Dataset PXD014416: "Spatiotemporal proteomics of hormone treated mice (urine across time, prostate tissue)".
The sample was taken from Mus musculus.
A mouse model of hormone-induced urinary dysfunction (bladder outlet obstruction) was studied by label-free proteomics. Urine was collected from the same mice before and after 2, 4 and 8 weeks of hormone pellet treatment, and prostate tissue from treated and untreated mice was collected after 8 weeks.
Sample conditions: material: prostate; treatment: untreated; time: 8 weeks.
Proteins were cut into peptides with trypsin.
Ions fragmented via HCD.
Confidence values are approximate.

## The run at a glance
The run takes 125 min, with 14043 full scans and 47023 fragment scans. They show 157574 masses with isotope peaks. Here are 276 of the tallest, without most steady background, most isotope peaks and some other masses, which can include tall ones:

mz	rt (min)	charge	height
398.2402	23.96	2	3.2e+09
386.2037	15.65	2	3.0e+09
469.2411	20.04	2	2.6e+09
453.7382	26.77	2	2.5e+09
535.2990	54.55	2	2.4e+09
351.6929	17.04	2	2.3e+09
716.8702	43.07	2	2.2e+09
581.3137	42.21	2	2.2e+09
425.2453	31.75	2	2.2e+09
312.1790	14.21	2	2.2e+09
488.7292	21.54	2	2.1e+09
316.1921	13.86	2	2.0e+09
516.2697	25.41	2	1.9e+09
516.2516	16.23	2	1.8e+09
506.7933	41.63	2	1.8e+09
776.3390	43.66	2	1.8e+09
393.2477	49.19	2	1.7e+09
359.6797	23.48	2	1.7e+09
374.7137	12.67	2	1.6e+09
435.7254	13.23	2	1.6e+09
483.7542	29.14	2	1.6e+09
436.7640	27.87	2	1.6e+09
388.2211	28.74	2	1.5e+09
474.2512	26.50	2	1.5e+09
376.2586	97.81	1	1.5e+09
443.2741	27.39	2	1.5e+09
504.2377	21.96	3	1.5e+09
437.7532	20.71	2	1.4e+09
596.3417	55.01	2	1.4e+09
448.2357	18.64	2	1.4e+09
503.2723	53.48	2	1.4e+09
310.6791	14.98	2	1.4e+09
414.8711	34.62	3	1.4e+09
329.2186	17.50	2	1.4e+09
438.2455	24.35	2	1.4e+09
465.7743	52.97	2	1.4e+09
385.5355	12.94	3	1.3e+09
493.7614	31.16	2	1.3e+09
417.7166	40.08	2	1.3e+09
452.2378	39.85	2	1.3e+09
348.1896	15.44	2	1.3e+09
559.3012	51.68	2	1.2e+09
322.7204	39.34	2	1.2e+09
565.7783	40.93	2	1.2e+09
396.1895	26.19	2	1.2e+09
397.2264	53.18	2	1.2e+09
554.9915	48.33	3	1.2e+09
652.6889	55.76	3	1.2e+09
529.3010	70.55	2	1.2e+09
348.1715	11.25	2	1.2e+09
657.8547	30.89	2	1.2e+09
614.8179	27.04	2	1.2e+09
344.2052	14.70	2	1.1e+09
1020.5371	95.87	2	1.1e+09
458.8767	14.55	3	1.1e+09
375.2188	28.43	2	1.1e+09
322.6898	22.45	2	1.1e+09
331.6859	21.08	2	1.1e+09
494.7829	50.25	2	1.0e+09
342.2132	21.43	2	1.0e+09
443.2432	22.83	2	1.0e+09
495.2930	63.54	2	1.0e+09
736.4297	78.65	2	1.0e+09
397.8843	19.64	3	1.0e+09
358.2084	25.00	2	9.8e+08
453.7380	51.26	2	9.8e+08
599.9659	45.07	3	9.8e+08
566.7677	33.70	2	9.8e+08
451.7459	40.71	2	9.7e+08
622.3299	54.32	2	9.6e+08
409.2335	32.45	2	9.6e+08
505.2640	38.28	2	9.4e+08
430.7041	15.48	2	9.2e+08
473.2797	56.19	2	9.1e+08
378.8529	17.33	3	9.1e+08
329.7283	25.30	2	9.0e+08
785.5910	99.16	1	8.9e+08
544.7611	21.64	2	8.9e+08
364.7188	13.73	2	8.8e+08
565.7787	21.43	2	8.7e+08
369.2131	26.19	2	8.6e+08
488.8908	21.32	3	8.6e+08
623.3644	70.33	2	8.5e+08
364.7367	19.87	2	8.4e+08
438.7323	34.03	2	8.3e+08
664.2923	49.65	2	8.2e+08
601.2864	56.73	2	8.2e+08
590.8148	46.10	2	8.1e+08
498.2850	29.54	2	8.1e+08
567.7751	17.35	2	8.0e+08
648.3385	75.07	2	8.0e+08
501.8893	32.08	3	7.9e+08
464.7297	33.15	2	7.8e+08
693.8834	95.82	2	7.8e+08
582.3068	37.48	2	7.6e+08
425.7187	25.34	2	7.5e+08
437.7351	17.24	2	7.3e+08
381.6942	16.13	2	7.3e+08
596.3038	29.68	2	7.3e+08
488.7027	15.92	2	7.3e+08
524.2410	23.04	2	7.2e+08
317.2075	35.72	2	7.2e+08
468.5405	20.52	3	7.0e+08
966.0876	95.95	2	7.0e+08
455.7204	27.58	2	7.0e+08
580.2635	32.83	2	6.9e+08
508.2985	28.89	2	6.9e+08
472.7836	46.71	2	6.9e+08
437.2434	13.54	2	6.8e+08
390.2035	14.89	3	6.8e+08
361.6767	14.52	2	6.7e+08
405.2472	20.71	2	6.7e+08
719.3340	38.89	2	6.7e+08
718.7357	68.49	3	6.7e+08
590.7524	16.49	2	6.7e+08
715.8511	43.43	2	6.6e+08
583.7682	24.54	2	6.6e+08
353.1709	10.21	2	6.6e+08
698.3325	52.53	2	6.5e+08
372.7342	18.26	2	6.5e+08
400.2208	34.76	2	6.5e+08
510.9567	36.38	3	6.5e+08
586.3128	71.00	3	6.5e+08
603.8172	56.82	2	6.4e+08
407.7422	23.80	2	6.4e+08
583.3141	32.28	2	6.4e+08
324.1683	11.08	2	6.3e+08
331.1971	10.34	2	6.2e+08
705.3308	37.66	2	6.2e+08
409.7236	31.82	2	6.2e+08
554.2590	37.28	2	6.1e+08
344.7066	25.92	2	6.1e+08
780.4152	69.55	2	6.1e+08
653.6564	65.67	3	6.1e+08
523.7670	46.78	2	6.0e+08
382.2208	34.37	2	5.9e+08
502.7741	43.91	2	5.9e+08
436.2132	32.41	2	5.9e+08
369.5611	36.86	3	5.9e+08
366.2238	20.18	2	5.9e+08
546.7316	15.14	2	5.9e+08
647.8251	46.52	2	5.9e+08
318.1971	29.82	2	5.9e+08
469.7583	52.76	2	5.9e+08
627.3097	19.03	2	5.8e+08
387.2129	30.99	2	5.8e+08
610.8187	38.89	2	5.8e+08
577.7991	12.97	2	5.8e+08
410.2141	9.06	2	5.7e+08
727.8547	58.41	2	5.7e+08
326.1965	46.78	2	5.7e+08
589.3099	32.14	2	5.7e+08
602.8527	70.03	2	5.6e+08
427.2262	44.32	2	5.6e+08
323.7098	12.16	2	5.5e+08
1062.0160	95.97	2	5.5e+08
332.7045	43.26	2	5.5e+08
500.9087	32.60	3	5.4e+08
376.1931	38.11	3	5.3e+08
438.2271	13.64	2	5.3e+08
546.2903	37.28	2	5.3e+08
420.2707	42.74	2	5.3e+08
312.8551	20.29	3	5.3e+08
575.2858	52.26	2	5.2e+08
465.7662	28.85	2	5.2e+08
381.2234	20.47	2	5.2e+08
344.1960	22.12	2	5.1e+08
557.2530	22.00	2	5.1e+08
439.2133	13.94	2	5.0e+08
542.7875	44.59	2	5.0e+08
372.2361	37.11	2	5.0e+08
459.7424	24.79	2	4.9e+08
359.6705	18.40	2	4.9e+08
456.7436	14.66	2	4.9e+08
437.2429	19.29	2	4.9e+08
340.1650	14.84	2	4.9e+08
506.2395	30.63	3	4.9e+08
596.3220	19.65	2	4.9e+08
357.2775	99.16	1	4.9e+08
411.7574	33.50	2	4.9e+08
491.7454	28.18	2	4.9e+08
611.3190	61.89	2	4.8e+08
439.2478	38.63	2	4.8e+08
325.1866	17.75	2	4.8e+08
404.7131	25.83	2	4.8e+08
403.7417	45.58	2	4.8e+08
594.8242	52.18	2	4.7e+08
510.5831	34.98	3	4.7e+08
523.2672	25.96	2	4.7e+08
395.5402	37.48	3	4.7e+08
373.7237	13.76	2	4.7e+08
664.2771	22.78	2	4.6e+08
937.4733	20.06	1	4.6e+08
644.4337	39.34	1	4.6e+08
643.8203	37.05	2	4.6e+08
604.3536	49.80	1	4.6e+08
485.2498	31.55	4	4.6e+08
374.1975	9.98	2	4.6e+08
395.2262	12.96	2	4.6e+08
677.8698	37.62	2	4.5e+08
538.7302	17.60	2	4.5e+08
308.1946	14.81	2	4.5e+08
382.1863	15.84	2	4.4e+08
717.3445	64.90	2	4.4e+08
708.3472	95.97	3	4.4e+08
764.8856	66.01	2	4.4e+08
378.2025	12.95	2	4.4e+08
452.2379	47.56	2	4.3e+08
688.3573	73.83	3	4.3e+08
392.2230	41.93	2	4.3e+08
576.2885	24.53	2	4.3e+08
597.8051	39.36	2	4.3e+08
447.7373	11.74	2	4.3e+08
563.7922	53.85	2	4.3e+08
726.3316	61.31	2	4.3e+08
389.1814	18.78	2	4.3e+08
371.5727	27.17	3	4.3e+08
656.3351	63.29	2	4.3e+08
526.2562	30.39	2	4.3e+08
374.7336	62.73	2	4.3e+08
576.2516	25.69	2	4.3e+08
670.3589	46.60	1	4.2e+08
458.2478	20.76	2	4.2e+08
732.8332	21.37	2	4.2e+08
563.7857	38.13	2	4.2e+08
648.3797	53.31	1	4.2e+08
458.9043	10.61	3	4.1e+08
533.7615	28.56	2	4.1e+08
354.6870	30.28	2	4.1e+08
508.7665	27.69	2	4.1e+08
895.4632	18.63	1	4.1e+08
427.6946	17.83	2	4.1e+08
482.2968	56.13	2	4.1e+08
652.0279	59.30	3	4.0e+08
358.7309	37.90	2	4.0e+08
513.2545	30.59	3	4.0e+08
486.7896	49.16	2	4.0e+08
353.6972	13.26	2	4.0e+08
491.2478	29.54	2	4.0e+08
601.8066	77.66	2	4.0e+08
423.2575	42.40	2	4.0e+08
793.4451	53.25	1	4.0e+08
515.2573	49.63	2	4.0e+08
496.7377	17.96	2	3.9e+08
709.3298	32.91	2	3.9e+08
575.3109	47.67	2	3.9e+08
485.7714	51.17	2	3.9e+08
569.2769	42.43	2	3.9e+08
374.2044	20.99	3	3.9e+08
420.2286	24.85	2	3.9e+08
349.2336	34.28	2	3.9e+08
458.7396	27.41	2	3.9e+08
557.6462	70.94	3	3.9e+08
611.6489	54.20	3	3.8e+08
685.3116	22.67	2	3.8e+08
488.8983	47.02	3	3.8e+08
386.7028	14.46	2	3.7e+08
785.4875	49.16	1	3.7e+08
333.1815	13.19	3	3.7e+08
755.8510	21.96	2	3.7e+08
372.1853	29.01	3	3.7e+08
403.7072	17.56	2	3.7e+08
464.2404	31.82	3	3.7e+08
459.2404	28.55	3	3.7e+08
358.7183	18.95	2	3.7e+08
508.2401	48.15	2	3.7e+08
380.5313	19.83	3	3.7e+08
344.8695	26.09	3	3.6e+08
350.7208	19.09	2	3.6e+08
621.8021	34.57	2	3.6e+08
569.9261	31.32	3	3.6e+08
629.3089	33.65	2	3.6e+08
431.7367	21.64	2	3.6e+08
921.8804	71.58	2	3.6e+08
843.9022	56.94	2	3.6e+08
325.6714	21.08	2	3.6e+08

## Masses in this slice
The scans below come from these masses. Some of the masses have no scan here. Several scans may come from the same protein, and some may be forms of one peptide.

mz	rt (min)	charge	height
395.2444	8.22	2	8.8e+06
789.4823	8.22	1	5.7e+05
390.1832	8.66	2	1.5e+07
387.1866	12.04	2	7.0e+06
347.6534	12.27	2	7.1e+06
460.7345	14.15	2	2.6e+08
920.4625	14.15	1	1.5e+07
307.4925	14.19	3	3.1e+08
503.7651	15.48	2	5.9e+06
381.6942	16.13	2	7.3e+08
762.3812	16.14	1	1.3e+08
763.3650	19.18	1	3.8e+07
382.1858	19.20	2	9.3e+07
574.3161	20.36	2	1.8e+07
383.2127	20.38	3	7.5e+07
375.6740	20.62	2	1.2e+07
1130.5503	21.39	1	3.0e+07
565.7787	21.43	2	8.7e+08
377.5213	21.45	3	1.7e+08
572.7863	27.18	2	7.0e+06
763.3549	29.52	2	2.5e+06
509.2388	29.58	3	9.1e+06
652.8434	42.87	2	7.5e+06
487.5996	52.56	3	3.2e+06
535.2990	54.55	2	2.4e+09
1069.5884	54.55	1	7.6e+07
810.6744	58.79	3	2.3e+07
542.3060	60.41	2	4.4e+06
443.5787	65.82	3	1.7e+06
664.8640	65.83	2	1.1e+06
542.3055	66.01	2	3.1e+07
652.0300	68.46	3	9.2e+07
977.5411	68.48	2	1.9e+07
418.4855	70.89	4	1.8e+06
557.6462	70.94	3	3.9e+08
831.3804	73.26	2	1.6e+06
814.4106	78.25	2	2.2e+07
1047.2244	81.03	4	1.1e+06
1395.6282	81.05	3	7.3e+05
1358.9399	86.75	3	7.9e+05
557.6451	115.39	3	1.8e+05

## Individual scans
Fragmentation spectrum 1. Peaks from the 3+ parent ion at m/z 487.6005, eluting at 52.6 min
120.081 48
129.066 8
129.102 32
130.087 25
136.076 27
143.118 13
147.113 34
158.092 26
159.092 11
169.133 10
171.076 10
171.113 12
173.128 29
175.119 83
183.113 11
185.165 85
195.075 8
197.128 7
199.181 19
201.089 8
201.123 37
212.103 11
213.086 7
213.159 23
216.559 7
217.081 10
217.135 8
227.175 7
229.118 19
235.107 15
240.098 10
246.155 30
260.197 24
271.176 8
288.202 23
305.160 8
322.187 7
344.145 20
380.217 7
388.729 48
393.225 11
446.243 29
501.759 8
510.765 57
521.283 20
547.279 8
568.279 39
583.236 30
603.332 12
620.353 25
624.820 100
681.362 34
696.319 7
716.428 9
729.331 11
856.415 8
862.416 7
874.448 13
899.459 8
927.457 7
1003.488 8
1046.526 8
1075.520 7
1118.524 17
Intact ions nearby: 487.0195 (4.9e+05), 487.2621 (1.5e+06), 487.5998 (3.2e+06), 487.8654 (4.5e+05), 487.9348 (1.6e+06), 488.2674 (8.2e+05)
Proposed peptide: VLLDEDRVQAFR, probability 0.99
Source protein: Mucin-2 (Fcgbpl1, E9PVG8)
Peaks accounted for: 175.12 y1, 322.19 y2, 393.23 y3, 521.28 y4, 620.35 y5, 388.73 y6^2, 446.24 y7^2, 510.77 y8^2, 568.28 y9^2, 624.82 y10^2, 681.36 y11^2, 213.16 b2, 158.09 y1-NH3, 305.16 y2-NH3, 380.22 y6-NH3^2, 874.45 y7-NH3, 1003.49 y8-NH3, 501.76 y8-H2O^2, 1118.52 y9-NH3, 185.17 a2, 199.18 internal LL-CO, 201.12 internal LD-CO, 227.18 internal LL, 229.12 internal LD, 120.08 imm F

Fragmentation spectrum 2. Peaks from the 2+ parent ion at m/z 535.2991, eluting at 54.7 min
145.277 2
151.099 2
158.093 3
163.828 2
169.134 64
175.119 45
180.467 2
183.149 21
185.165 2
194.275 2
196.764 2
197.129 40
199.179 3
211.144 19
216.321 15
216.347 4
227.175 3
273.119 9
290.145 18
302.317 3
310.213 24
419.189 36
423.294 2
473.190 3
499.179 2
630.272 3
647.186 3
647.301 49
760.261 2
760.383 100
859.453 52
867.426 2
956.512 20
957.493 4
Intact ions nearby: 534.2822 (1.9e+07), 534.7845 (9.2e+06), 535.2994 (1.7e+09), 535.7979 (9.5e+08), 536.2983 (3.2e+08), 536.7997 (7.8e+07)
Proposed peptide: LPVLLDEDR, probability 0.99
Source protein: Mucin-2 (Fcgbpl1, E9PVG8)
Peaks accounted for: 175.12 y1, 290.15 y2, 419.19 y3, 647.30 y5, 760.38 y6, 859.45 y7, 956.51 y8, 211.14 b2, 310.21 b3, 423.29 b4, 158.09 y1-NH3, 273.12 y2-NH3, 630.27 y5-NH3, 183.15 a2, 169.13 internal PV-CO, 197.13 internal PV, 199.18 internal LL-CO, 227.18 internal LL, 473.19 internal LDED

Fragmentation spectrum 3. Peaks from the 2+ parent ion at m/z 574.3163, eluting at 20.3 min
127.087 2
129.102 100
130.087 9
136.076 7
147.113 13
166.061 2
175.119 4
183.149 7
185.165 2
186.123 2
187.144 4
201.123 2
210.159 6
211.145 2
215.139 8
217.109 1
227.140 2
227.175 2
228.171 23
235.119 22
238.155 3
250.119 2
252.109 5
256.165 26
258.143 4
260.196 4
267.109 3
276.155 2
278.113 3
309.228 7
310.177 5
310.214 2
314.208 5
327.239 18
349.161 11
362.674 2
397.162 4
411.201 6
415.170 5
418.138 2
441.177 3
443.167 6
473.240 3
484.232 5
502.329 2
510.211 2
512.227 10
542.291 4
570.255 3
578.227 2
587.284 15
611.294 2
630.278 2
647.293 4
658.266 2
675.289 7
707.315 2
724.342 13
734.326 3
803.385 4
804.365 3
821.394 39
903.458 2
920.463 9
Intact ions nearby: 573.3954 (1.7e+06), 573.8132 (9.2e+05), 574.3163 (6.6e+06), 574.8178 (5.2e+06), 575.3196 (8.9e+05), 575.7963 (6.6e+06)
Proposed peptide: VKVPHNYYK, probability 0.99
Source protein: Mucin-2 (Fcgbpl1, E9PVG8)
Peaks accounted for: 147.11 y1, 310.18 y2, 473.24 y3, 587.28 y4, 724.34 y5, 362.67 y5^2, 821.39 y6, 411.20 y6^2, 920.46 y7, 228.17 b2, 327.24 b3, 129.10 y1-H2O, 130.09 y1-NH3, 570.26 y4-NH3, 707.32 y5-NH3, 804.37 y6-NH3, 210.16 b2-H2O, 211.15 b2-NH3, 309.23 b3-H2O, 310.21 b3-NH3, 349.16 internal PHN, 415.17 internal HNY, 441.18 internal NYY, 512.23 internal PHNY, 675.29 internal PHNYY, 136.08 imm Y

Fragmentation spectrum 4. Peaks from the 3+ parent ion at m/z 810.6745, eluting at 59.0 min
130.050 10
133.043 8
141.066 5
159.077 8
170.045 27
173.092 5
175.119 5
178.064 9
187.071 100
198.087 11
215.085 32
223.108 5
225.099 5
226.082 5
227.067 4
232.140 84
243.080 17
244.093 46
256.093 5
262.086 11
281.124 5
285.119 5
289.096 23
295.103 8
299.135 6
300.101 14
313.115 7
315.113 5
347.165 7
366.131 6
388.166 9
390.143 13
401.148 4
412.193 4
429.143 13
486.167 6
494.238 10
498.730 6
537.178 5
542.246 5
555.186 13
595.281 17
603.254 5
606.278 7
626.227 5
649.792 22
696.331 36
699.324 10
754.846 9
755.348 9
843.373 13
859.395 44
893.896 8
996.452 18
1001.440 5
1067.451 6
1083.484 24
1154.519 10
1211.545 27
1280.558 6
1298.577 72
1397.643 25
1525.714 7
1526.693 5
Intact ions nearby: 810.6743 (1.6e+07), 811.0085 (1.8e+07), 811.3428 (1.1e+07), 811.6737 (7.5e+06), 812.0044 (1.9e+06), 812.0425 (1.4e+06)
Proposed peptide: C(pyrocam)VGEGSATC(cam)QVSGASHYTTFDGR, probability 0.75; else anything else, probability 0.25
Source protein: Mucin-2 (Fcgbpl1, E9PVG8), if the peptide is right
Peaks accounted for: 175.12 y1, 232.14 y2, 347.17 y3, 494.24 y4, 595.28 y5, 696.33 y6, 859.40 y7, 996.45 y8, 498.73 y8^2, 1083.48 y9, 542.25 y9^2, 1154.52 y10, 1211.55 y11, 606.28 y11^2, 1298.58 y12, 649.79 y12^2, 1397.64 y13, 699.32 y13^2, 1525.71 y14, 843.37 y15^2, 893.90 y16^2, 1001.44 y19^2, 243.08 b2, 300.10 b3, 429.14 b4, 486.17 b5, 1280.56 y12-H2O, 754.85 y14-NH3^2, 555.19 b6-H2O, 626.23 b7-H2O, 215.09 a2, 401.15 a4, 141.07 internal SA-H2O, 159.08 internal SA, 173.09 internal AT, 187.07 internal GE, 225.10 internal SH, 226.08 internal GEG-H2O, 244.09 internal GEG, 262.09 internal TC(cam), 289.10 internal C(cam)Q, 388.17 internal C(cam)QV, 390.14 internal TC(cam)Q, 133.04 imm C(cam), 755.35 y14-NH3^2 isotope

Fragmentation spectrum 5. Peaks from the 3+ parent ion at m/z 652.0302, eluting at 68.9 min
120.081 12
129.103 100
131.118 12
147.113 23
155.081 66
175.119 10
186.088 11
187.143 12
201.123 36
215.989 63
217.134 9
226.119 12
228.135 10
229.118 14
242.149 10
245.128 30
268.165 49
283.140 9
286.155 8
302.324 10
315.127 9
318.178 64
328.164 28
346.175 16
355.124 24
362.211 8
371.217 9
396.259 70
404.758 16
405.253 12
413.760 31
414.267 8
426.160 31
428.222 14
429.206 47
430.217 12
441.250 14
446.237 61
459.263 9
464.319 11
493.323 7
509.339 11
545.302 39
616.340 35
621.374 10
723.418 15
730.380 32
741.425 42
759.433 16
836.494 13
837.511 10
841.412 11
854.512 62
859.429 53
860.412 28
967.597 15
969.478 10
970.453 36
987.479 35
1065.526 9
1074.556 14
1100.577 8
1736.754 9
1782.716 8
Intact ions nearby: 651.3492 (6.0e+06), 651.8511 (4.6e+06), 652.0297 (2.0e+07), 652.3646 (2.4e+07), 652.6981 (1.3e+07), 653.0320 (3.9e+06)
Proposed peptide: PGLKPFTILQENAVQGNK, probability 0.99
Source protein: Mucin-2 (Fcgbpl1, E9PVG8)
Peaks accounted for: 147.11 y1, 318.18 y3, 446.24 y4, 545.30 y5, 616.34 y6, 730.38 y7, 859.43 y8, 430.22 y8^2, 987.48 y9, 1100.58 y10, 155.08 b2, 268.17 b3, 396.26 b4, 741.43 b7, 371.22 b7^2, 854.51 b8, 967.60 b9, 129.10 y1-H2O, 428.22 y4-H2O, 429.21 y4-NH3, 841.41 y8-H2O, 969.48 y9-H2O, 970.45 y9-NH3, 723.42 b7-H2O, 362.21 b7-H2O^2, 836.49 b8-H2O, 186.09 internal NA, 217.13 internal PF-CO, 228.14 internal VQ, 242.15 internal LQ, 245.13 internal PF, 315.13 internal ENA, 328.16 internal PFT-H2O, 346.18 internal PFT, 459.26 internal PFTI, 120.08 imm F

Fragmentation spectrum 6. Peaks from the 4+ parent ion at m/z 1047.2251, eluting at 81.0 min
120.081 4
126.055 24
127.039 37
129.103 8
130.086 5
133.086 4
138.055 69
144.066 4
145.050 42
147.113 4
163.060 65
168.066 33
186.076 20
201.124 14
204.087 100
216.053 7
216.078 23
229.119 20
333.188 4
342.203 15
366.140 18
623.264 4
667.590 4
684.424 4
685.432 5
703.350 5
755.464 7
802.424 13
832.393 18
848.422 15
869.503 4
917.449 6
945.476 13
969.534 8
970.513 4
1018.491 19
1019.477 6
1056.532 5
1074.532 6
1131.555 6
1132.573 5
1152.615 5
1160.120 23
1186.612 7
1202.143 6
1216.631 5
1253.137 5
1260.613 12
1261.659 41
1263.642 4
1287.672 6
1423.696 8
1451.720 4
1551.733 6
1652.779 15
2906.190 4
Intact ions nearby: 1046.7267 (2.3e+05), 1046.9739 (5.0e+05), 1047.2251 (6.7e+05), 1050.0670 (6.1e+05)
Proposed peptide: KITIEVAN(HexNAc2Hex9)YTLQLEQNQWK with an M+2 precursor, probability 0.90
Source protein: Mucin-2 (Fcgbpl1, E9PVG8)
Peaks accounted for: 147.11 y1, 333.19 y2, 703.35 y5, 832.39 y6, 945.48 y7, 1186.61 y9, 1287.67 y10, 684.42 b6, 755.46 b7, 869.50 b8, 129.10 y1-H2O, 130.09 y1-NH3, 1056.53 y8-NH3, 138.06 oxonium HexNAc fragment, 144.07 oxonium HexNAc fragment, 168.07 oxonium HexNAc-2H2O, 186.08 oxonium HexNAc-H2O, 204.09 oxonium HexNAc, 366.14 oxonium HexHexNAc, 1160.12 Y0^2, 1261.66 Y1^2, 201.12 internal EV-CO, 229.12 internal EV, 342.20 internal IEV, 685.43 b6 isotope

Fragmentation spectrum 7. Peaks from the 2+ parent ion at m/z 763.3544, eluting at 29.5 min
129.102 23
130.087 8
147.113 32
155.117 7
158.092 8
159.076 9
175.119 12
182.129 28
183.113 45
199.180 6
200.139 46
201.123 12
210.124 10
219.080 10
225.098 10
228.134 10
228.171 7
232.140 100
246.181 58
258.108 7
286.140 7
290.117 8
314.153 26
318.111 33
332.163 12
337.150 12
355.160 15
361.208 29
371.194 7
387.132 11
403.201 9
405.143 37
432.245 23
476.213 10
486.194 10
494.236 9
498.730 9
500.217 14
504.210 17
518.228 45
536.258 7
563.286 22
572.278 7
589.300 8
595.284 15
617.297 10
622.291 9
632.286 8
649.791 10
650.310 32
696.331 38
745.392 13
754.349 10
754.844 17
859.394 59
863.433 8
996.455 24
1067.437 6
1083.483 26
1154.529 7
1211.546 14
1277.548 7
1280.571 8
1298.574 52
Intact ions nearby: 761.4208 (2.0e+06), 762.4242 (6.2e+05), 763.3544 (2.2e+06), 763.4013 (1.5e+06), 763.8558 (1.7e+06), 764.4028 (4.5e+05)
Proposed peptide: QVSGASHYTTFDGR, probability 0.99
Source protein: Mucin-2 (Fcgbpl1, E9PVG8)
Peaks accounted for: 175.12 y1, 232.14 y2, 494.24 y4, 595.28 y5, 696.33 y6, 859.39 y7, 996.46 y8, 498.73 y8^2, 1083.48 y9, 1154.53 y10, 1211.55 y11, 1298.57 y12, 649.79 y12^2, 228.13 b2, 158.09 y1-NH3, 1280.57 y12-H2O, 210.12 b2-H2O, 355.16 b4-NH3, 1277.55 b12-NH3, 200.14 a2, 754.35 parent-H2O^2, 754.84 parent-NH3^2, 159.08 internal AS, 225.10 internal SH

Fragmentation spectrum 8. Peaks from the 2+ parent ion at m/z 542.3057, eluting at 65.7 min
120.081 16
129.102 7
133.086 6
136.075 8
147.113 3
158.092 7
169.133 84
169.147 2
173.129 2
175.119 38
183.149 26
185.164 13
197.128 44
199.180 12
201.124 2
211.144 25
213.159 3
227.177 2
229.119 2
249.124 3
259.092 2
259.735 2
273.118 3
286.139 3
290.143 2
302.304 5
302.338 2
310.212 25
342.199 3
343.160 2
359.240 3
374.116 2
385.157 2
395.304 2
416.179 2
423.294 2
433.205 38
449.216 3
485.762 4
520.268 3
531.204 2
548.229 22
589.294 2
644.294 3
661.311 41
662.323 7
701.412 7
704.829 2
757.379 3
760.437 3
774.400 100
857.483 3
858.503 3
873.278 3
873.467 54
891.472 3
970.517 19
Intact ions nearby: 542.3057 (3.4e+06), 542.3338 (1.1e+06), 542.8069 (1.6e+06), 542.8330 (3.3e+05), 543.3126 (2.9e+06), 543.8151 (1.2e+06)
Against scan 2, the neutral mass is about 14.01 Da heavier. Shared peaks include scan 2's b2, b3, b4, y1 and y2. Shifted by that mass: that scan's y3 to 433.21, y5 to 661.31, y6 to 774.40, y7 to 873.47, y8 to 970.52.
Proposed peptide: LPVLLDE(me)DR, probability 0.90
Source protein: Mucin-2 (Fcgbpl1, E9PVG8)
Peaks accounted for: 175.12 y1, 290.14 y2, 433.21 y3, 548.23 y4, 661.31 y5, 774.40 y6, 873.47 y7, 970.52 y8, 485.76 y8^2, 211.14 b2, 310.21 b3, 423.29 b4, 158.09 y1-NH3, 273.12 y2-NH3, 416.18 y3-NH3, 531.20 y4-NH3, 644.29 y5-NH3, 757.38 y6-NH3, 891.47 b8-H2O, 183.15 a2, 169.13 internal PV-CO, 185.16 internal VL-CO, 197.13 internal PV, 199.18 internal LL-CO, 201.12 internal LD-CO, 213.16 internal VL, 227.18 internal LL, 229.12 internal LD, 259.09 internal DE(me), 342.20 internal LLD, 374.12 internal DE(me)D

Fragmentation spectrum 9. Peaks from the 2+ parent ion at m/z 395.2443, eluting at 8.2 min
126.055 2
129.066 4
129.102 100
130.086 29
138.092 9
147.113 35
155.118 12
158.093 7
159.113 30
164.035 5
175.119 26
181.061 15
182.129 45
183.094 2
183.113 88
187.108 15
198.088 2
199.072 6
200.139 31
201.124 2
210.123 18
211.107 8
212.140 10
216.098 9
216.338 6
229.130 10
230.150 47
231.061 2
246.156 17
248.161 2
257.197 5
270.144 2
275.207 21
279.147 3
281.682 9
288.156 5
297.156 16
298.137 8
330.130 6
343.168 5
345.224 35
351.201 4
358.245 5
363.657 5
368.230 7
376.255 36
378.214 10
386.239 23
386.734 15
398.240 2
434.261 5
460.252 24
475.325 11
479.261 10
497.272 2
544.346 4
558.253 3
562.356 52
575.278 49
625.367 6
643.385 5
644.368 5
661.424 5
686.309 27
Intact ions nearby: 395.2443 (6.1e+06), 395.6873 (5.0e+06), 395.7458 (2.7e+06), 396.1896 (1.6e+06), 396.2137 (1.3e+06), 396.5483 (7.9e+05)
Proposed peptide: QVSVTKK, probability 0.99
Source protein: Mucin-2 (Fcgbpl1, E9PVG8)
Peaks accounted for: 147.11 y1, 275.21 y2, 376.26 y3, 475.33 y4, 562.36 y5, 281.68 y5^2, 661.42 y6, 129.10 y1-H2O, 130.09 y1-NH3, 257.20 y2-H2O, 358.25 y3-H2O, 544.35 y5-H2O, 210.12 b2-H2O, 211.11 b2-NH3, 297.16 b3-H2O, 298.14 b3-NH3, 497.27 b5-H2O, 625.37 b6-H2O, 200.14 a2, 386.24 parent-H2O^2, 386.73 parent-NH3^2, 270.14 internal SVT-H2O, 288.16 internal SVT

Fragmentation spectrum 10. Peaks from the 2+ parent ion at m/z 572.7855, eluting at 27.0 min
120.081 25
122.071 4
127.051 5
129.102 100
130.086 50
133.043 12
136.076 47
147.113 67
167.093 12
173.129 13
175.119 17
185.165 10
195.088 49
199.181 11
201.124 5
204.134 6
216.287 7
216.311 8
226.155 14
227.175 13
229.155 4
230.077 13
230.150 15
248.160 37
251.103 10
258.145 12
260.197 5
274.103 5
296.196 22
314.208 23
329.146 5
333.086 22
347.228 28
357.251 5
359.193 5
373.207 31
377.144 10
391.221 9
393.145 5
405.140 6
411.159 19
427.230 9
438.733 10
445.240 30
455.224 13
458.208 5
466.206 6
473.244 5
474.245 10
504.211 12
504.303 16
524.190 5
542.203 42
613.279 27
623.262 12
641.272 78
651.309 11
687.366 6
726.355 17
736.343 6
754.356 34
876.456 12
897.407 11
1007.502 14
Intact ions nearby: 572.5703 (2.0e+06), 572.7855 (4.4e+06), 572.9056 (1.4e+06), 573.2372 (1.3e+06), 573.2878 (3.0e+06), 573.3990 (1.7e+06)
Proposed peptide: HGTDMVIE(me)TK, probability 0.90
Source protein: Mucin-2 (Fcgbpl1, E9PVG8)
Peaks accounted for: 147.11 y1, 248.16 y2, 391.22 y3, 504.30 y4, 1007.50 y9, 195.09 b2, 411.16 b4, 542.20 b5, 641.27 b6, 754.36 b7, 897.41 b8, 129.10 y1-H2O, 130.09 y1-NH3, 230.15 y2-H2O, 373.21 y3-H2O, 359.19 y6-NH3^2, 524.19 b5-H2O, 623.26 b6-H2O, 736.34 b7-H2O, 167.09 a2, 613.28 a6, 274.10 internal GTD

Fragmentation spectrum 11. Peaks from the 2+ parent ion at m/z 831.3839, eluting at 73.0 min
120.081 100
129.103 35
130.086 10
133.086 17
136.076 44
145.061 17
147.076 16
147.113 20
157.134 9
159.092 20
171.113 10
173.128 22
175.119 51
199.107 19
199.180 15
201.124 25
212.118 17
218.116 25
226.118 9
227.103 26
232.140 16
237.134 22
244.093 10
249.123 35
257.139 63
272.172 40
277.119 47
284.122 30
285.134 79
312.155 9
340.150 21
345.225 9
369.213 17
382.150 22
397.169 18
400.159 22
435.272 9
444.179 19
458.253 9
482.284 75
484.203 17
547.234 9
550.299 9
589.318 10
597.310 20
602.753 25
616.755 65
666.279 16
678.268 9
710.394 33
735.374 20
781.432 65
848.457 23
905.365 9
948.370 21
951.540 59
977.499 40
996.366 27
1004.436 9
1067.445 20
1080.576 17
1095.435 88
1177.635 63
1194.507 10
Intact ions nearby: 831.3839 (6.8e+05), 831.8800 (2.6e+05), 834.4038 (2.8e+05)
Proposed peptide: HFDFMGTC(cam)VHVLAQ, probability 0.99
Source protein: Mucin-2 (Fcgbpl1, E9PVG8)
Peaks accounted for: 147.08 y1, 285.13 b2, 400.16 b3, 547.23 b4, 678.27 b5, 996.37 b8, 1095.44 b9, 616.76 b10^2, 666.28 b11^2, 550.30 y5-NH3, 382.15 b3-H2O, 257.14 a2, 1067.45 a9, 120.08 imm F

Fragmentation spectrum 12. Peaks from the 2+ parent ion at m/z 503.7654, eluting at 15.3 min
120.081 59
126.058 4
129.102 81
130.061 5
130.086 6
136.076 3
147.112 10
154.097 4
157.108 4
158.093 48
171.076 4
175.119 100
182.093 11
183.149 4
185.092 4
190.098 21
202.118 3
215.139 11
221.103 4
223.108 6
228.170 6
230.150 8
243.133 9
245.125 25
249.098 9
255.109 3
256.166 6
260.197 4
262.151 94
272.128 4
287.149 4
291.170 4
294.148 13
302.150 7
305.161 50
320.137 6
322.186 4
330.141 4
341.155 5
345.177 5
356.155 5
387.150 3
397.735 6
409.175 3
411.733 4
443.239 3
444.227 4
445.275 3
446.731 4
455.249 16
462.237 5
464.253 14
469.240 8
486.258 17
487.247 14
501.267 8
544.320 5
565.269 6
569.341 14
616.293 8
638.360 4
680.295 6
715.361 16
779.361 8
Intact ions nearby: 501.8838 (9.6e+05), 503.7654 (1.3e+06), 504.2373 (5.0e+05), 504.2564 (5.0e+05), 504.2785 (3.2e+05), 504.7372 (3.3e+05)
Proposed peptide: VKVN(deam)GVDM(ox)K, probability 0.80; else anything else, probability 0.20
Source protein: Mucin-2 (Fcgbpl1, E9PVG8), if the peptide is right
Peaks accounted for: 147.11 y1, 294.15 y2, 409.18 y3, 565.27 y5, 680.30 y6, 779.36 y7, 228.17 b2, 129.10 y1-H2O, 130.09 y1-NH3, 230.15 y2-CH4SO, 345.18 y3-CH4SO, 501.27 y5-CH4SO, 616.29 y6-CH4SO, 715.36 y7-CH4SO, 291.17 b6-NH3^2

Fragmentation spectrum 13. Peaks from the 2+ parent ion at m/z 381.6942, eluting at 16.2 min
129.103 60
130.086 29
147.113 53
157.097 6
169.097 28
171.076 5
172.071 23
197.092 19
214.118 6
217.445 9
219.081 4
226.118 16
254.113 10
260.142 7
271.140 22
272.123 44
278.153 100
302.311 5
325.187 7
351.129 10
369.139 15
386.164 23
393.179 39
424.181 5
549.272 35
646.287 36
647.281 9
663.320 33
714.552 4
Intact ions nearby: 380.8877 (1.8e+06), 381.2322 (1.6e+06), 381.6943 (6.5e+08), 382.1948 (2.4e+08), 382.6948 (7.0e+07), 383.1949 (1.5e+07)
Proposed peptide: VNGVDMK, probability 0.99
Source protein: Mucin-2 (Fcgbpl1, E9PVG8)
Peaks accounted for: 147.11 y1, 278.15 y2, 393.18 y3, 549.27 y5, 663.32 y6, 214.12 b2, 271.14 b3, 129.10 y1-H2O, 130.09 y1-NH3, 260.14 y2-H2O, 646.29 y6-NH3, 197.09 b2-NH3, 254.11 b3-NH3, 157.10 internal GV, 172.07 internal NG, 272.12 internal GVD, 386.16 internal NGVD

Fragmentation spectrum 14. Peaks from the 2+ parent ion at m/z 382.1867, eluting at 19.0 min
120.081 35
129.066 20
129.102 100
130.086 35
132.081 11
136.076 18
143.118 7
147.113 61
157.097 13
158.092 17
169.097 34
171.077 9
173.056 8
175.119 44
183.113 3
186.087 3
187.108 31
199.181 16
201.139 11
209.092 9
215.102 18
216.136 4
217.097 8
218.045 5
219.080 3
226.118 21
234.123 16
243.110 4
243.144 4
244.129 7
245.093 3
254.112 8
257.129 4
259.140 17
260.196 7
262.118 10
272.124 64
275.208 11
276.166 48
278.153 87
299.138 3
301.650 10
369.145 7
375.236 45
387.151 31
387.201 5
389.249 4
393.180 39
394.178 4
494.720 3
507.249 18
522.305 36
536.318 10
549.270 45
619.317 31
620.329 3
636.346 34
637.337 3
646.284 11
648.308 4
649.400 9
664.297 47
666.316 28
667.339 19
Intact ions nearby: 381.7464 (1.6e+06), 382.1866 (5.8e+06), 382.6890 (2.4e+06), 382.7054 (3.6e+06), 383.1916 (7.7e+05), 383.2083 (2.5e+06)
Against scan 13, this peptide measures about 0.98 Da heavier. The peaks in common include scan 13's y1, y2, y3 and y5. Shifted by that mass: that scan's b2 to 215.10, b3 to 272.12, y6 to 664.30.
Proposed peptide: VN(deam)GVDMK, probability 0.99
Source protein: Mucin-2 (Fcgbpl1, E9PVG8)
Peaks accounted for: 147.11 y1, 278.15 y2, 393.18 y3, 549.27 y5, 664.30 y6, 215.10 b2, 272.12 b3, 129.10 y1-H2O, 130.09 y1-NH3, 646.28 y6-H2O, 254.11 b3-H2O, 187.11 a2, 244.13 a3, 387.15 internal N(deam)GVD

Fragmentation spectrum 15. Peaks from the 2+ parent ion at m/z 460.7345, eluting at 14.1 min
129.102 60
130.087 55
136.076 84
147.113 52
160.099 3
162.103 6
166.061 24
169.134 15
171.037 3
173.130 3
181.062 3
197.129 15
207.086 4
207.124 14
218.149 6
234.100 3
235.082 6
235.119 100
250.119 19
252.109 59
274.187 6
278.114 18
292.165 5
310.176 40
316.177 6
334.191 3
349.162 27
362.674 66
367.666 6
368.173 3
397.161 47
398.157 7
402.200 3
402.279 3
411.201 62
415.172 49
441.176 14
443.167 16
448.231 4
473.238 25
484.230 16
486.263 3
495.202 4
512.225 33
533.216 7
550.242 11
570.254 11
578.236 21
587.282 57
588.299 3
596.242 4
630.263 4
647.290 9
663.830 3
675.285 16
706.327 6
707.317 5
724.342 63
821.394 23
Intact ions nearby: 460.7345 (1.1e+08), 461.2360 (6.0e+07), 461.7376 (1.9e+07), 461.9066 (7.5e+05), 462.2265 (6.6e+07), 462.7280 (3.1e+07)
Relative to scan 3, this peptide measures about 227.16 Da lighter. Shared peaks include scan 3's y1, y2, y3, y4, y5, y5^2, y6 and y6^2.
Proposed peptide: VPHNYYK, probability 0.99
Source protein: Mucin-2 (Fcgbpl1, E9PVG8)
Peaks accounted for: 147.11 y1, 310.18 y2, 473.24 y3, 587.28 y4, 724.34 y5, 362.67 y5^2, 821.39 y6, 411.20 y6^2, 197.13 b2, 334.19 b3, 448.23 b4, 129.10 y1-H2O, 130.09 y1-NH3, 292.17 y2-H2O, 570.25 y4-NH3, 707.32 y5-NH3, 316.18 b3-H2O, 169.13 a2, 207.12 internal PH-CO, 235.12 internal PH, 250.12 internal NY-CO, 252.11 internal HN, 278.11 internal NY, 349.16 internal PHN, 415.17 internal HNY, 441.18 internal NYY, 512.23 internal PHNY, 578.24 internal HNYY, 675.29 internal PHNYY, 136.08 imm Y

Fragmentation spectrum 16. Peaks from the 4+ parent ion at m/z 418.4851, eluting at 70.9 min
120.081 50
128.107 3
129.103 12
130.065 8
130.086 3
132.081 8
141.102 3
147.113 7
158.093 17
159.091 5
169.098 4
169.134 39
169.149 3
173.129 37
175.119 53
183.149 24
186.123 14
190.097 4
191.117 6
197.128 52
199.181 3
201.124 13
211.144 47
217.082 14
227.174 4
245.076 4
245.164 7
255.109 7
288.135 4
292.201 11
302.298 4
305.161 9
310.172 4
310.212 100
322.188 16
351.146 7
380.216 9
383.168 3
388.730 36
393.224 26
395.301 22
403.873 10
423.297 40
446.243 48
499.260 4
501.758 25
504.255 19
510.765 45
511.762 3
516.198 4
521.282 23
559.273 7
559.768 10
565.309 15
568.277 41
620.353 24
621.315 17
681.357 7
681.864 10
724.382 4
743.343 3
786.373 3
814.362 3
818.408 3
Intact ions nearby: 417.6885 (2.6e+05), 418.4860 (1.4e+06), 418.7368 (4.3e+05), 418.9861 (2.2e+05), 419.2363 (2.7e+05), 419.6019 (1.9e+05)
Against scan 1, this peptide measures about 210.13 Da heavier. Recurring here: scan 1's y3, y4, y5, y6^2, y7^2, y8^2, y9^2 and y11^2. Shifted by that mass: scan 1's b2 to 423.30 (b4 here).
Proposed peptide: LPVLLDEDRVQAFR, probability 0.99
Source protein: Mucin-2 (Fcgbpl1, E9PVG8)
Peaks accounted for: 175.12 y1, 322.19 y2, 393.22 y3, 521.28 y4, 620.35 y5, 388.73 y6^2, 446.24 y7^2, 510.77 y8^2, 568.28 y9^2, 681.36 y11^2, 211.14 b2, 310.21 b3, 423.30 b4, 158.09 y1-NH3, 305.16 y2-NH3, 504.26 y4-NH3, 380.22 y6-NH3^2, 501.76 y8-H2O^2, 559.27 y9-H2O^2, 559.77 y9-NH3^2, 292.20 b3-H2O, 183.15 a2, 395.30 a4, 169.13 internal PV-CO, 197.13 internal PV, 199.18 internal LL-CO, 217.08 internal DE-CO, 227.17 internal LL, 245.08 internal DE, 499.26 internal DRVQ, 120.08 imm F, 681.86 y11^2 isotope

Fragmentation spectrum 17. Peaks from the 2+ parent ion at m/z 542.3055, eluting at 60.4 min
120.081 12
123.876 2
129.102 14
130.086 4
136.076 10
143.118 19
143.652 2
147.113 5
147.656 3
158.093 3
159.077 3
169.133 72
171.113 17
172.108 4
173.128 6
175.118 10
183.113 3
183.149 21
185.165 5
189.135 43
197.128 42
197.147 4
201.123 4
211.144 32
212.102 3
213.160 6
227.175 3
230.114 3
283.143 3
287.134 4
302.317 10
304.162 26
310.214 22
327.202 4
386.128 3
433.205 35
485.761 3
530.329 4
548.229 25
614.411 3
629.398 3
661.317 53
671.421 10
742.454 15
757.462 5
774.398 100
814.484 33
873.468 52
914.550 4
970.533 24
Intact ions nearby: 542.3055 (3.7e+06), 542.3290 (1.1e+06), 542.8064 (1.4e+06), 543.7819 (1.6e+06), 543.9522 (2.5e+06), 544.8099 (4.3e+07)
The same precursor as scan 8, but 5 min earlier. A modification may sit on another residue here, which would move the fragments between the two sites. The peaks in common include scan 8's y1, y3, y4, y5, y6, y7, y8 and y8^2.
Proposed peptide: LPVLLDED(me)R, probability 0.70; else LPVLLDEDR(me), probability 0.20
Same sequence; the site is what is uncertain.
Source protein: Mucin-2 (Fcgbpl1, E9PVG8)
Peaks accounted for, taking the likeliest candidate: 175.12 y1, 304.16 y2, 433.21 y3, 548.23 y4, 661.32 y5, 774.40 y6, 873.47 y7, 970.53 y8, 485.76 y8^2, 211.14 b2, 310.21 b3, 158.09 y1-NH3, 287.13 y2-NH3, 183.15 a2, 169.13 internal PV-CO, 185.17 internal VL-CO, 197.13 internal PV, 213.16 internal VL, 227.18 internal LL

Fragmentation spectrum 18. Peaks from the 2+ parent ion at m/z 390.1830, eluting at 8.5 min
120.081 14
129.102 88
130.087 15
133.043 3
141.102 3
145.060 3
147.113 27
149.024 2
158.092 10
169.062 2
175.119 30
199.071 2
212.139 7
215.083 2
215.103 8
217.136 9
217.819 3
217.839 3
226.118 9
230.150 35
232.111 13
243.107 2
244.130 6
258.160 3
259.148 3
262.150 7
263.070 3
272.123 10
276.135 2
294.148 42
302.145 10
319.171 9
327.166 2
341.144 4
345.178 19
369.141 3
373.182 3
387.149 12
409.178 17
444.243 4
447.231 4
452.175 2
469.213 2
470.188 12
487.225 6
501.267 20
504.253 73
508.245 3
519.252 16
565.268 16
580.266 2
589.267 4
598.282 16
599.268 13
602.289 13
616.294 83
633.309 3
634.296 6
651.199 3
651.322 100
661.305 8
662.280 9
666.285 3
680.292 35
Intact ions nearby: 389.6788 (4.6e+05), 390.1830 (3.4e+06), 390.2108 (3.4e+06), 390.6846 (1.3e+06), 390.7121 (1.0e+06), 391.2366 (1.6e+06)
Compared with scan 14, the neutral mass is about 15.99 Da heavier. The peaks in common include that scan's b2, b3 and y1. Shifted by that mass: scan 14's y2 to 294.15, y3 to 409.18, y5 to 565.27, y6 to 680.29.
Proposed peptide: VN(deam)GVDM(ox)K, probability 0.99
Source protein: Mucin-2 (Fcgbpl1, E9PVG8)
Peaks accounted for: 147.11 y1, 294.15 y2, 409.18 y3, 508.25 y4, 565.27 y5, 680.29 y6, 215.10 b2, 272.12 b3, 129.10 y1-H2O, 130.09 y1-NH3, 230.15 y2-CH4SO, 276.14 y2-H2O, 345.18 y3-CH4SO, 444.24 y4-CH4SO, 501.27 y5-CH4SO, 616.29 y6-CH4SO, 662.28 y6-H2O, 244.13 a3, 387.15 internal N(deam)GVD

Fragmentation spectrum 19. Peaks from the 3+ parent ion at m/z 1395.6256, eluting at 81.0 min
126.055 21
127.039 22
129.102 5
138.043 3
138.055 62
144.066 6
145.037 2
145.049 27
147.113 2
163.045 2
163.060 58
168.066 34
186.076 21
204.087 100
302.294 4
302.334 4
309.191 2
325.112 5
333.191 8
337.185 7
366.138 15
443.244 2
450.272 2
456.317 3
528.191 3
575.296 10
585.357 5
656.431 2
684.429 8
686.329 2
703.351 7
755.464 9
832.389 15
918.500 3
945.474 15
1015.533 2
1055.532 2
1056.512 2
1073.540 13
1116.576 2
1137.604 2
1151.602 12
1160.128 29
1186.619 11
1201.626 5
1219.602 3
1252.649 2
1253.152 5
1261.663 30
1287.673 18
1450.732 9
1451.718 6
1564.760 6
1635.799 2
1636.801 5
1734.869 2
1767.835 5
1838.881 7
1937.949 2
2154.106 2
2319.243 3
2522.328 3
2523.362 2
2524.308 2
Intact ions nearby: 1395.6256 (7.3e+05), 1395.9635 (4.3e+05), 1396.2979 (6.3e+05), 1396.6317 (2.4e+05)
Proposed peptide: KITIEVAN(HexNAc2Hex9)YTLQLEQNQWK with an M+1 precursor, probability 0.90
Source protein: Mucin-2 (Fcgbpl1, E9PVG8)
Peaks accounted for: 147.11 y1, 333.19 y2, 575.30 y4, 703.35 y5, 832.39 y6, 945.47 y7, 1073.54 y8, 1186.62 y9, 1287.67 y10, 1450.73 y11, 1564.76 y12, 1635.80 y13, 1734.87 y14, 456.32 b4, 585.36 b5, 684.43 b6, 755.46 b7, 129.10 y1-H2O, 686.33 y5-NH3, 1055.53 y8-H2O, 1056.51 y8-NH3, 1015.53 b9-NH3, 1116.58 b10-NH3, 656.43 a6, 138.06 oxonium HexNAc fragment, 144.07 oxonium HexNAc fragment, 168.07 oxonium HexNAc-2H2O, 186.08 oxonium HexNAc-H2O, 204.09 oxonium HexNAc, 366.14 oxonium HexHexNAc, 528.19 oxonium Hex2HexNAc, 1160.13 Y0^2, 1261.66 Y1^2, 2319.24 Y0, 2522.33 Y1, 1636.80 y13 isotope

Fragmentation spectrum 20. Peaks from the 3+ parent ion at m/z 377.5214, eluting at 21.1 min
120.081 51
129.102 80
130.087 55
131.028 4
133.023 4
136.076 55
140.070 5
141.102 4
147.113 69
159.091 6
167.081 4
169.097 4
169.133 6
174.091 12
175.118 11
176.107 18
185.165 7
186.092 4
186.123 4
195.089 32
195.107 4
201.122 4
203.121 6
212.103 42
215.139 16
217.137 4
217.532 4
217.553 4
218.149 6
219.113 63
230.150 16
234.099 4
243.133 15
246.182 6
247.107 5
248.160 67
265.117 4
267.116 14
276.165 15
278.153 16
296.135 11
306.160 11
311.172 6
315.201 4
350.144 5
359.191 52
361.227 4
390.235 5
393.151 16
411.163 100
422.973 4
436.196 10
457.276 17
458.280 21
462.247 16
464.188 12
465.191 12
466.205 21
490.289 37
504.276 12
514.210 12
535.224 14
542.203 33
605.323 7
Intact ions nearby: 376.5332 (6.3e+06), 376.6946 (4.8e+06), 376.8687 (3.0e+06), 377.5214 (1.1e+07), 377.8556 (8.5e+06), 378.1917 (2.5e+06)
Compared with scan 10, the neutral mass is about 14.01 Da lighter. Shared peaks include scan 10's b2, b4, b5, y1 and y2. Shifted by that mass: scan 10's y4 to 490.29.
Proposed peptide: HGTDMVIETK, probability 0.99
Source protein: Mucin-2 (Fcgbpl1, E9PVG8)
Peaks accounted for: 147.11 y1, 248.16 y2, 490.29 y4, 195.09 b2, 296.14 b3, 411.16 b4, 542.20 b5, 129.10 y1-H2O, 130.09 y1-NH3, 230.15 y2-H2O, 359.19 y3-H2O, 393.15 b4-H2O, 514.21 a5, 215.14 internal IE-CO, 243.13 internal IE

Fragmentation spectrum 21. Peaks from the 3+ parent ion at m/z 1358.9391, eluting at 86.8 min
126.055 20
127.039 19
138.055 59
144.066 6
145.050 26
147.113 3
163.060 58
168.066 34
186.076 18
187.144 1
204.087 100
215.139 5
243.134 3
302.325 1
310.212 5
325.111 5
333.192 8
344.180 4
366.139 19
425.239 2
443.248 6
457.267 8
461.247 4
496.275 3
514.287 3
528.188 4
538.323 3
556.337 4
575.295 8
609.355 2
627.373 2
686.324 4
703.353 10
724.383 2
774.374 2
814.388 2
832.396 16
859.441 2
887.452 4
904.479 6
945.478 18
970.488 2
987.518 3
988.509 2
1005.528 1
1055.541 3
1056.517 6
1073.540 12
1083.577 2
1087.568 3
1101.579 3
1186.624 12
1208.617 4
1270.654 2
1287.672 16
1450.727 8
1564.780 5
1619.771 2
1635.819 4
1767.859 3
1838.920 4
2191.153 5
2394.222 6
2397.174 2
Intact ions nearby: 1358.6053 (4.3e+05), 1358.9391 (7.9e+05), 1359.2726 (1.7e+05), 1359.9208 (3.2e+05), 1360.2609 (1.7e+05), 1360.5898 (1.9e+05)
Proposed peptide: ITIEVANYTLQLEQNQWK carrying about 1882 Da of N-glycan of unsettled composition, taking the precursor as the M+2 isotope peak, probability 0.90
Source protein: Mucin-2 (Fcgbpl1, E9PVG8)
Peaks accounted for: 147.11 y1, 333.19 y2, 461.25 y3, 575.30 y4, 703.35 y5, 832.40 y6, 945.48 y7, 1073.54 y8, 1186.62 y9, 1287.67 y10, 1450.73 y11, 1564.78 y12, 1635.82 y13, 215.14 b2, 457.27 b4, 556.34 b5, 627.37 b6, 904.48 b8, 1005.53 b9, 686.32 y5-NH3, 814.39 y6-H2O, 1056.52 y8-NH3, 1270.65 y10-NH3, 774.37 y12-NH3^2, 310.21 b3-H2O, 538.32 b5-H2O, 724.38 b7-NH3, 887.45 b8-NH3, 987.52 b9-H2O, 988.51 b9-NH3, 1101.58 b10-NH3, 187.14 a2, 138.06 oxonium HexNAc fragment, 144.07 oxonium HexNAc fragment, 168.07 oxonium HexNAc-2H2O, 186.08 oxonium HexNAc-H2O, 204.09 oxonium HexNAc, 366.14 oxonium HexHexNAc, 528.19 oxonium Hex2HexNAc, 2191.15 Y0, 2394.22 Y1, 243.13 internal IE, 344.18 internal TIE, 443.25 internal TIEV

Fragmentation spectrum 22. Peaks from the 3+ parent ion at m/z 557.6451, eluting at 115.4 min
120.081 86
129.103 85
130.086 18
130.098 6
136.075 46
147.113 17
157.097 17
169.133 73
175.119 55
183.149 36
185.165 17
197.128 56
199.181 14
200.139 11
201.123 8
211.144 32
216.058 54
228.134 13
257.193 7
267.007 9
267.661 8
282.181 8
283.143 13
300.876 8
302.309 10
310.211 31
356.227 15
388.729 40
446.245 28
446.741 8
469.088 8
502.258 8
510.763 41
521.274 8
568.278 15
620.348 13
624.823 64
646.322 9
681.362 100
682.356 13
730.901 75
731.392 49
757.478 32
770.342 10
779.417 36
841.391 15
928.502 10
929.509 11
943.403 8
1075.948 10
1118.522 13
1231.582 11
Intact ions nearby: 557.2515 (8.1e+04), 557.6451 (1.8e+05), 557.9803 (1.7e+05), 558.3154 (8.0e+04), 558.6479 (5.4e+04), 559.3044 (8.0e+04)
Same neutral mass as scan 16, at another charge, but 45 min later. Shared peaks include that scan's y1, y4, y5, y6^2, y7^2, y8^2, y9^2 and y11^2.
Proposed peptide: LPVLLDEDRVQAFR, probability 0.99
Source protein: Mucin-2 (Fcgbpl1, E9PVG8)
Peaks accounted for: 175.12 y1, 521.27 y4, 620.35 y5, 388.73 y6^2, 446.25 y7^2, 510.76 y8^2, 568.28 y9^2, 624.82 y10^2, 681.36 y11^2, 730.90 y12^2, 779.42 y13^2, 211.14 b2, 310.21 b3, 502.26 y8-NH3^2, 1118.52 y9-NH3, 1231.58 y10-NH3, 183.15 a2, 169.13 internal PV-CO, 197.13 internal PV, 200.14 internal VQ-CO, 228.13 internal VQ, 120.08 imm F

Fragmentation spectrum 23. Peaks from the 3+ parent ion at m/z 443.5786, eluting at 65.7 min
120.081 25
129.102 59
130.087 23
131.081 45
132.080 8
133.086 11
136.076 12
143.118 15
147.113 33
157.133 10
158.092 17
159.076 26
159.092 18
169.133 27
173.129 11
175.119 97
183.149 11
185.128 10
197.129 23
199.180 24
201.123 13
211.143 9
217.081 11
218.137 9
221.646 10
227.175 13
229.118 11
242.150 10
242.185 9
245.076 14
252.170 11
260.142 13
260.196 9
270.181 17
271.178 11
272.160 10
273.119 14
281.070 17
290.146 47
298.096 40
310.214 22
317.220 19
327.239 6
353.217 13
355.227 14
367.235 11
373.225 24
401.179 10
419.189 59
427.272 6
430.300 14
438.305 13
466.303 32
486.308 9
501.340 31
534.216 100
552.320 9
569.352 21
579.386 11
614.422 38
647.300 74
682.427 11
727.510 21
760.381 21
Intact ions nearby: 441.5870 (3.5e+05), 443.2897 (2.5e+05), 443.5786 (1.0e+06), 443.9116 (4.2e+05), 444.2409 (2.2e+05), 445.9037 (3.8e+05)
Relative to scan 2, the neutral mass is about 259.13 Da heavier. Shared peaks include scan 2's y1, y2, y3, y5 and y6. Shifted by that mass: that scan's b3 to 569.35 (b5 here), b4 to 682.43 (b6 here).
Proposed peptide: MKLPVLLDEDR, probability 0.98
Source protein: Mucin-2 (Fcgbpl1, E9PVG8)
Peaks accounted for: 175.12 y1, 290.15 y2, 419.19 y3, 534.22 y4, 647.30 y5, 760.38 y6, 260.14 b2, 373.23 b3, 569.35 b5, 682.43 b6, 158.09 y1-NH3, 273.12 y2-NH3, 401.18 y3-H2O, 552.32 b5-NH3, 310.21 internal LPV, 438.31 internal KLPV

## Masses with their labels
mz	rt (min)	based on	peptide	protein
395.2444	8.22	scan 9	QVSVTKK	Fcgbpl1
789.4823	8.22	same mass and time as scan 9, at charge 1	QVSVTKK	Fcgbpl1
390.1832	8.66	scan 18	VN(deam)GVDM(ox)K	Fcgbpl1
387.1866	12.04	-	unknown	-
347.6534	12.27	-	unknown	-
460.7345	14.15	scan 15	VPHNYYK	Fcgbpl1
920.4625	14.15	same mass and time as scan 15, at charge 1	VPHNYYK	Fcgbpl1
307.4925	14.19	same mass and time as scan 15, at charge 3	VPHNYYK	Fcgbpl1
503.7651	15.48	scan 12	VKVN(deam)GVDM(ox)K (uncertain)	Fcgbpl1, if the peptide is right
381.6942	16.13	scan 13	VNGVDMK	Fcgbpl1
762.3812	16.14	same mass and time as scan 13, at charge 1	VNGVDMK	Fcgbpl1
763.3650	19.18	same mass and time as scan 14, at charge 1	VN(deam)GVDMK	Fcgbpl1
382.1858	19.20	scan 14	VN(deam)GVDMK	Fcgbpl1
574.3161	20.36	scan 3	VKVPHNYYK	Fcgbpl1
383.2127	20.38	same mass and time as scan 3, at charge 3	VKVPHNYYK	Fcgbpl1
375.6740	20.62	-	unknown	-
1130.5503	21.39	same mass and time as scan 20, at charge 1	HGTDMVIETK	Fcgbpl1
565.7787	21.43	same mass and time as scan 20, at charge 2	HGTDMVIETK	Fcgbpl1
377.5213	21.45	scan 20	HGTDMVIETK	Fcgbpl1
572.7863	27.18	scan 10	HGTDMVIE(me)TK	Fcgbpl1
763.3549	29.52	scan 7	QVSGASHYTTFDGR	Fcgbpl1
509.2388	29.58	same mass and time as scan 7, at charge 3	QVSGASHYTTFDGR	Fcgbpl1
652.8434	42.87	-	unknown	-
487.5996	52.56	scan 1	VLLDEDRVQAFR	Fcgbpl1
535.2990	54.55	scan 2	LPVLLDEDR	Fcgbpl1
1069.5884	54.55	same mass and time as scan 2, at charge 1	LPVLLDEDR	Fcgbpl1
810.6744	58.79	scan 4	C(pyrocam)VGEGSATC(cam)QVSGASHYTTFDGR (uncertain)	Fcgbpl1, if the peptide is right
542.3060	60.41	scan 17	LPVLLDED(me)R (site uncertain)	Fcgbpl1
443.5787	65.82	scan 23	MKLPVLLDEDR	Fcgbpl1
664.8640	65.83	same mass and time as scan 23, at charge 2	MKLPVLLDEDR	Fcgbpl1
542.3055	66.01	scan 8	LPVLLDE(me)DR	Fcgbpl1
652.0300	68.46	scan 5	PGLKPFTILQENAVQGNK	Fcgbpl1
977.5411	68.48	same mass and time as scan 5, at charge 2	PGLKPFTILQENAVQGNK	Fcgbpl1
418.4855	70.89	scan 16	LPVLLDEDRVQAFR	Fcgbpl1
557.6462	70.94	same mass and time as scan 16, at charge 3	LPVLLDEDRVQAFR	Fcgbpl1
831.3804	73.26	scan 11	HFDFMGTC(cam)VHVLAQ	Fcgbpl1
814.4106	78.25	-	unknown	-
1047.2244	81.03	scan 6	KITIEVAN(HexNAc2Hex9)YTLQLEQNQWK with an M+2 precursor	Fcgbpl1
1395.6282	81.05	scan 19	KITIEVAN(HexNAc2Hex9)YTLQLEQNQWK with an M+1 precursor	Fcgbpl1
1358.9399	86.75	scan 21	ITIEVANYTLQLEQNQWK with an N-glycan of about 1882 Da, composition not settled, taking the precursor as the M+2 isotope peak	Fcgbpl1
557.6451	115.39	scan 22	LPVLLDEDRVQAFR	Fcgbpl1

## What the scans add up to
- Scans 1, 2, 3, 5, 6, 7, 8, 9, 10, 11, 13, 14, 15, 16, 17, 18, 19, 20, 21, 22 and 23: 14 peptides of Mucin-2 (Fcgbpl1, E9PVG8). These scans cover residues 835-862, 868-910, 913-943 and 958-966 of its 2581 residues. Scans 4 and 12 may belong here too.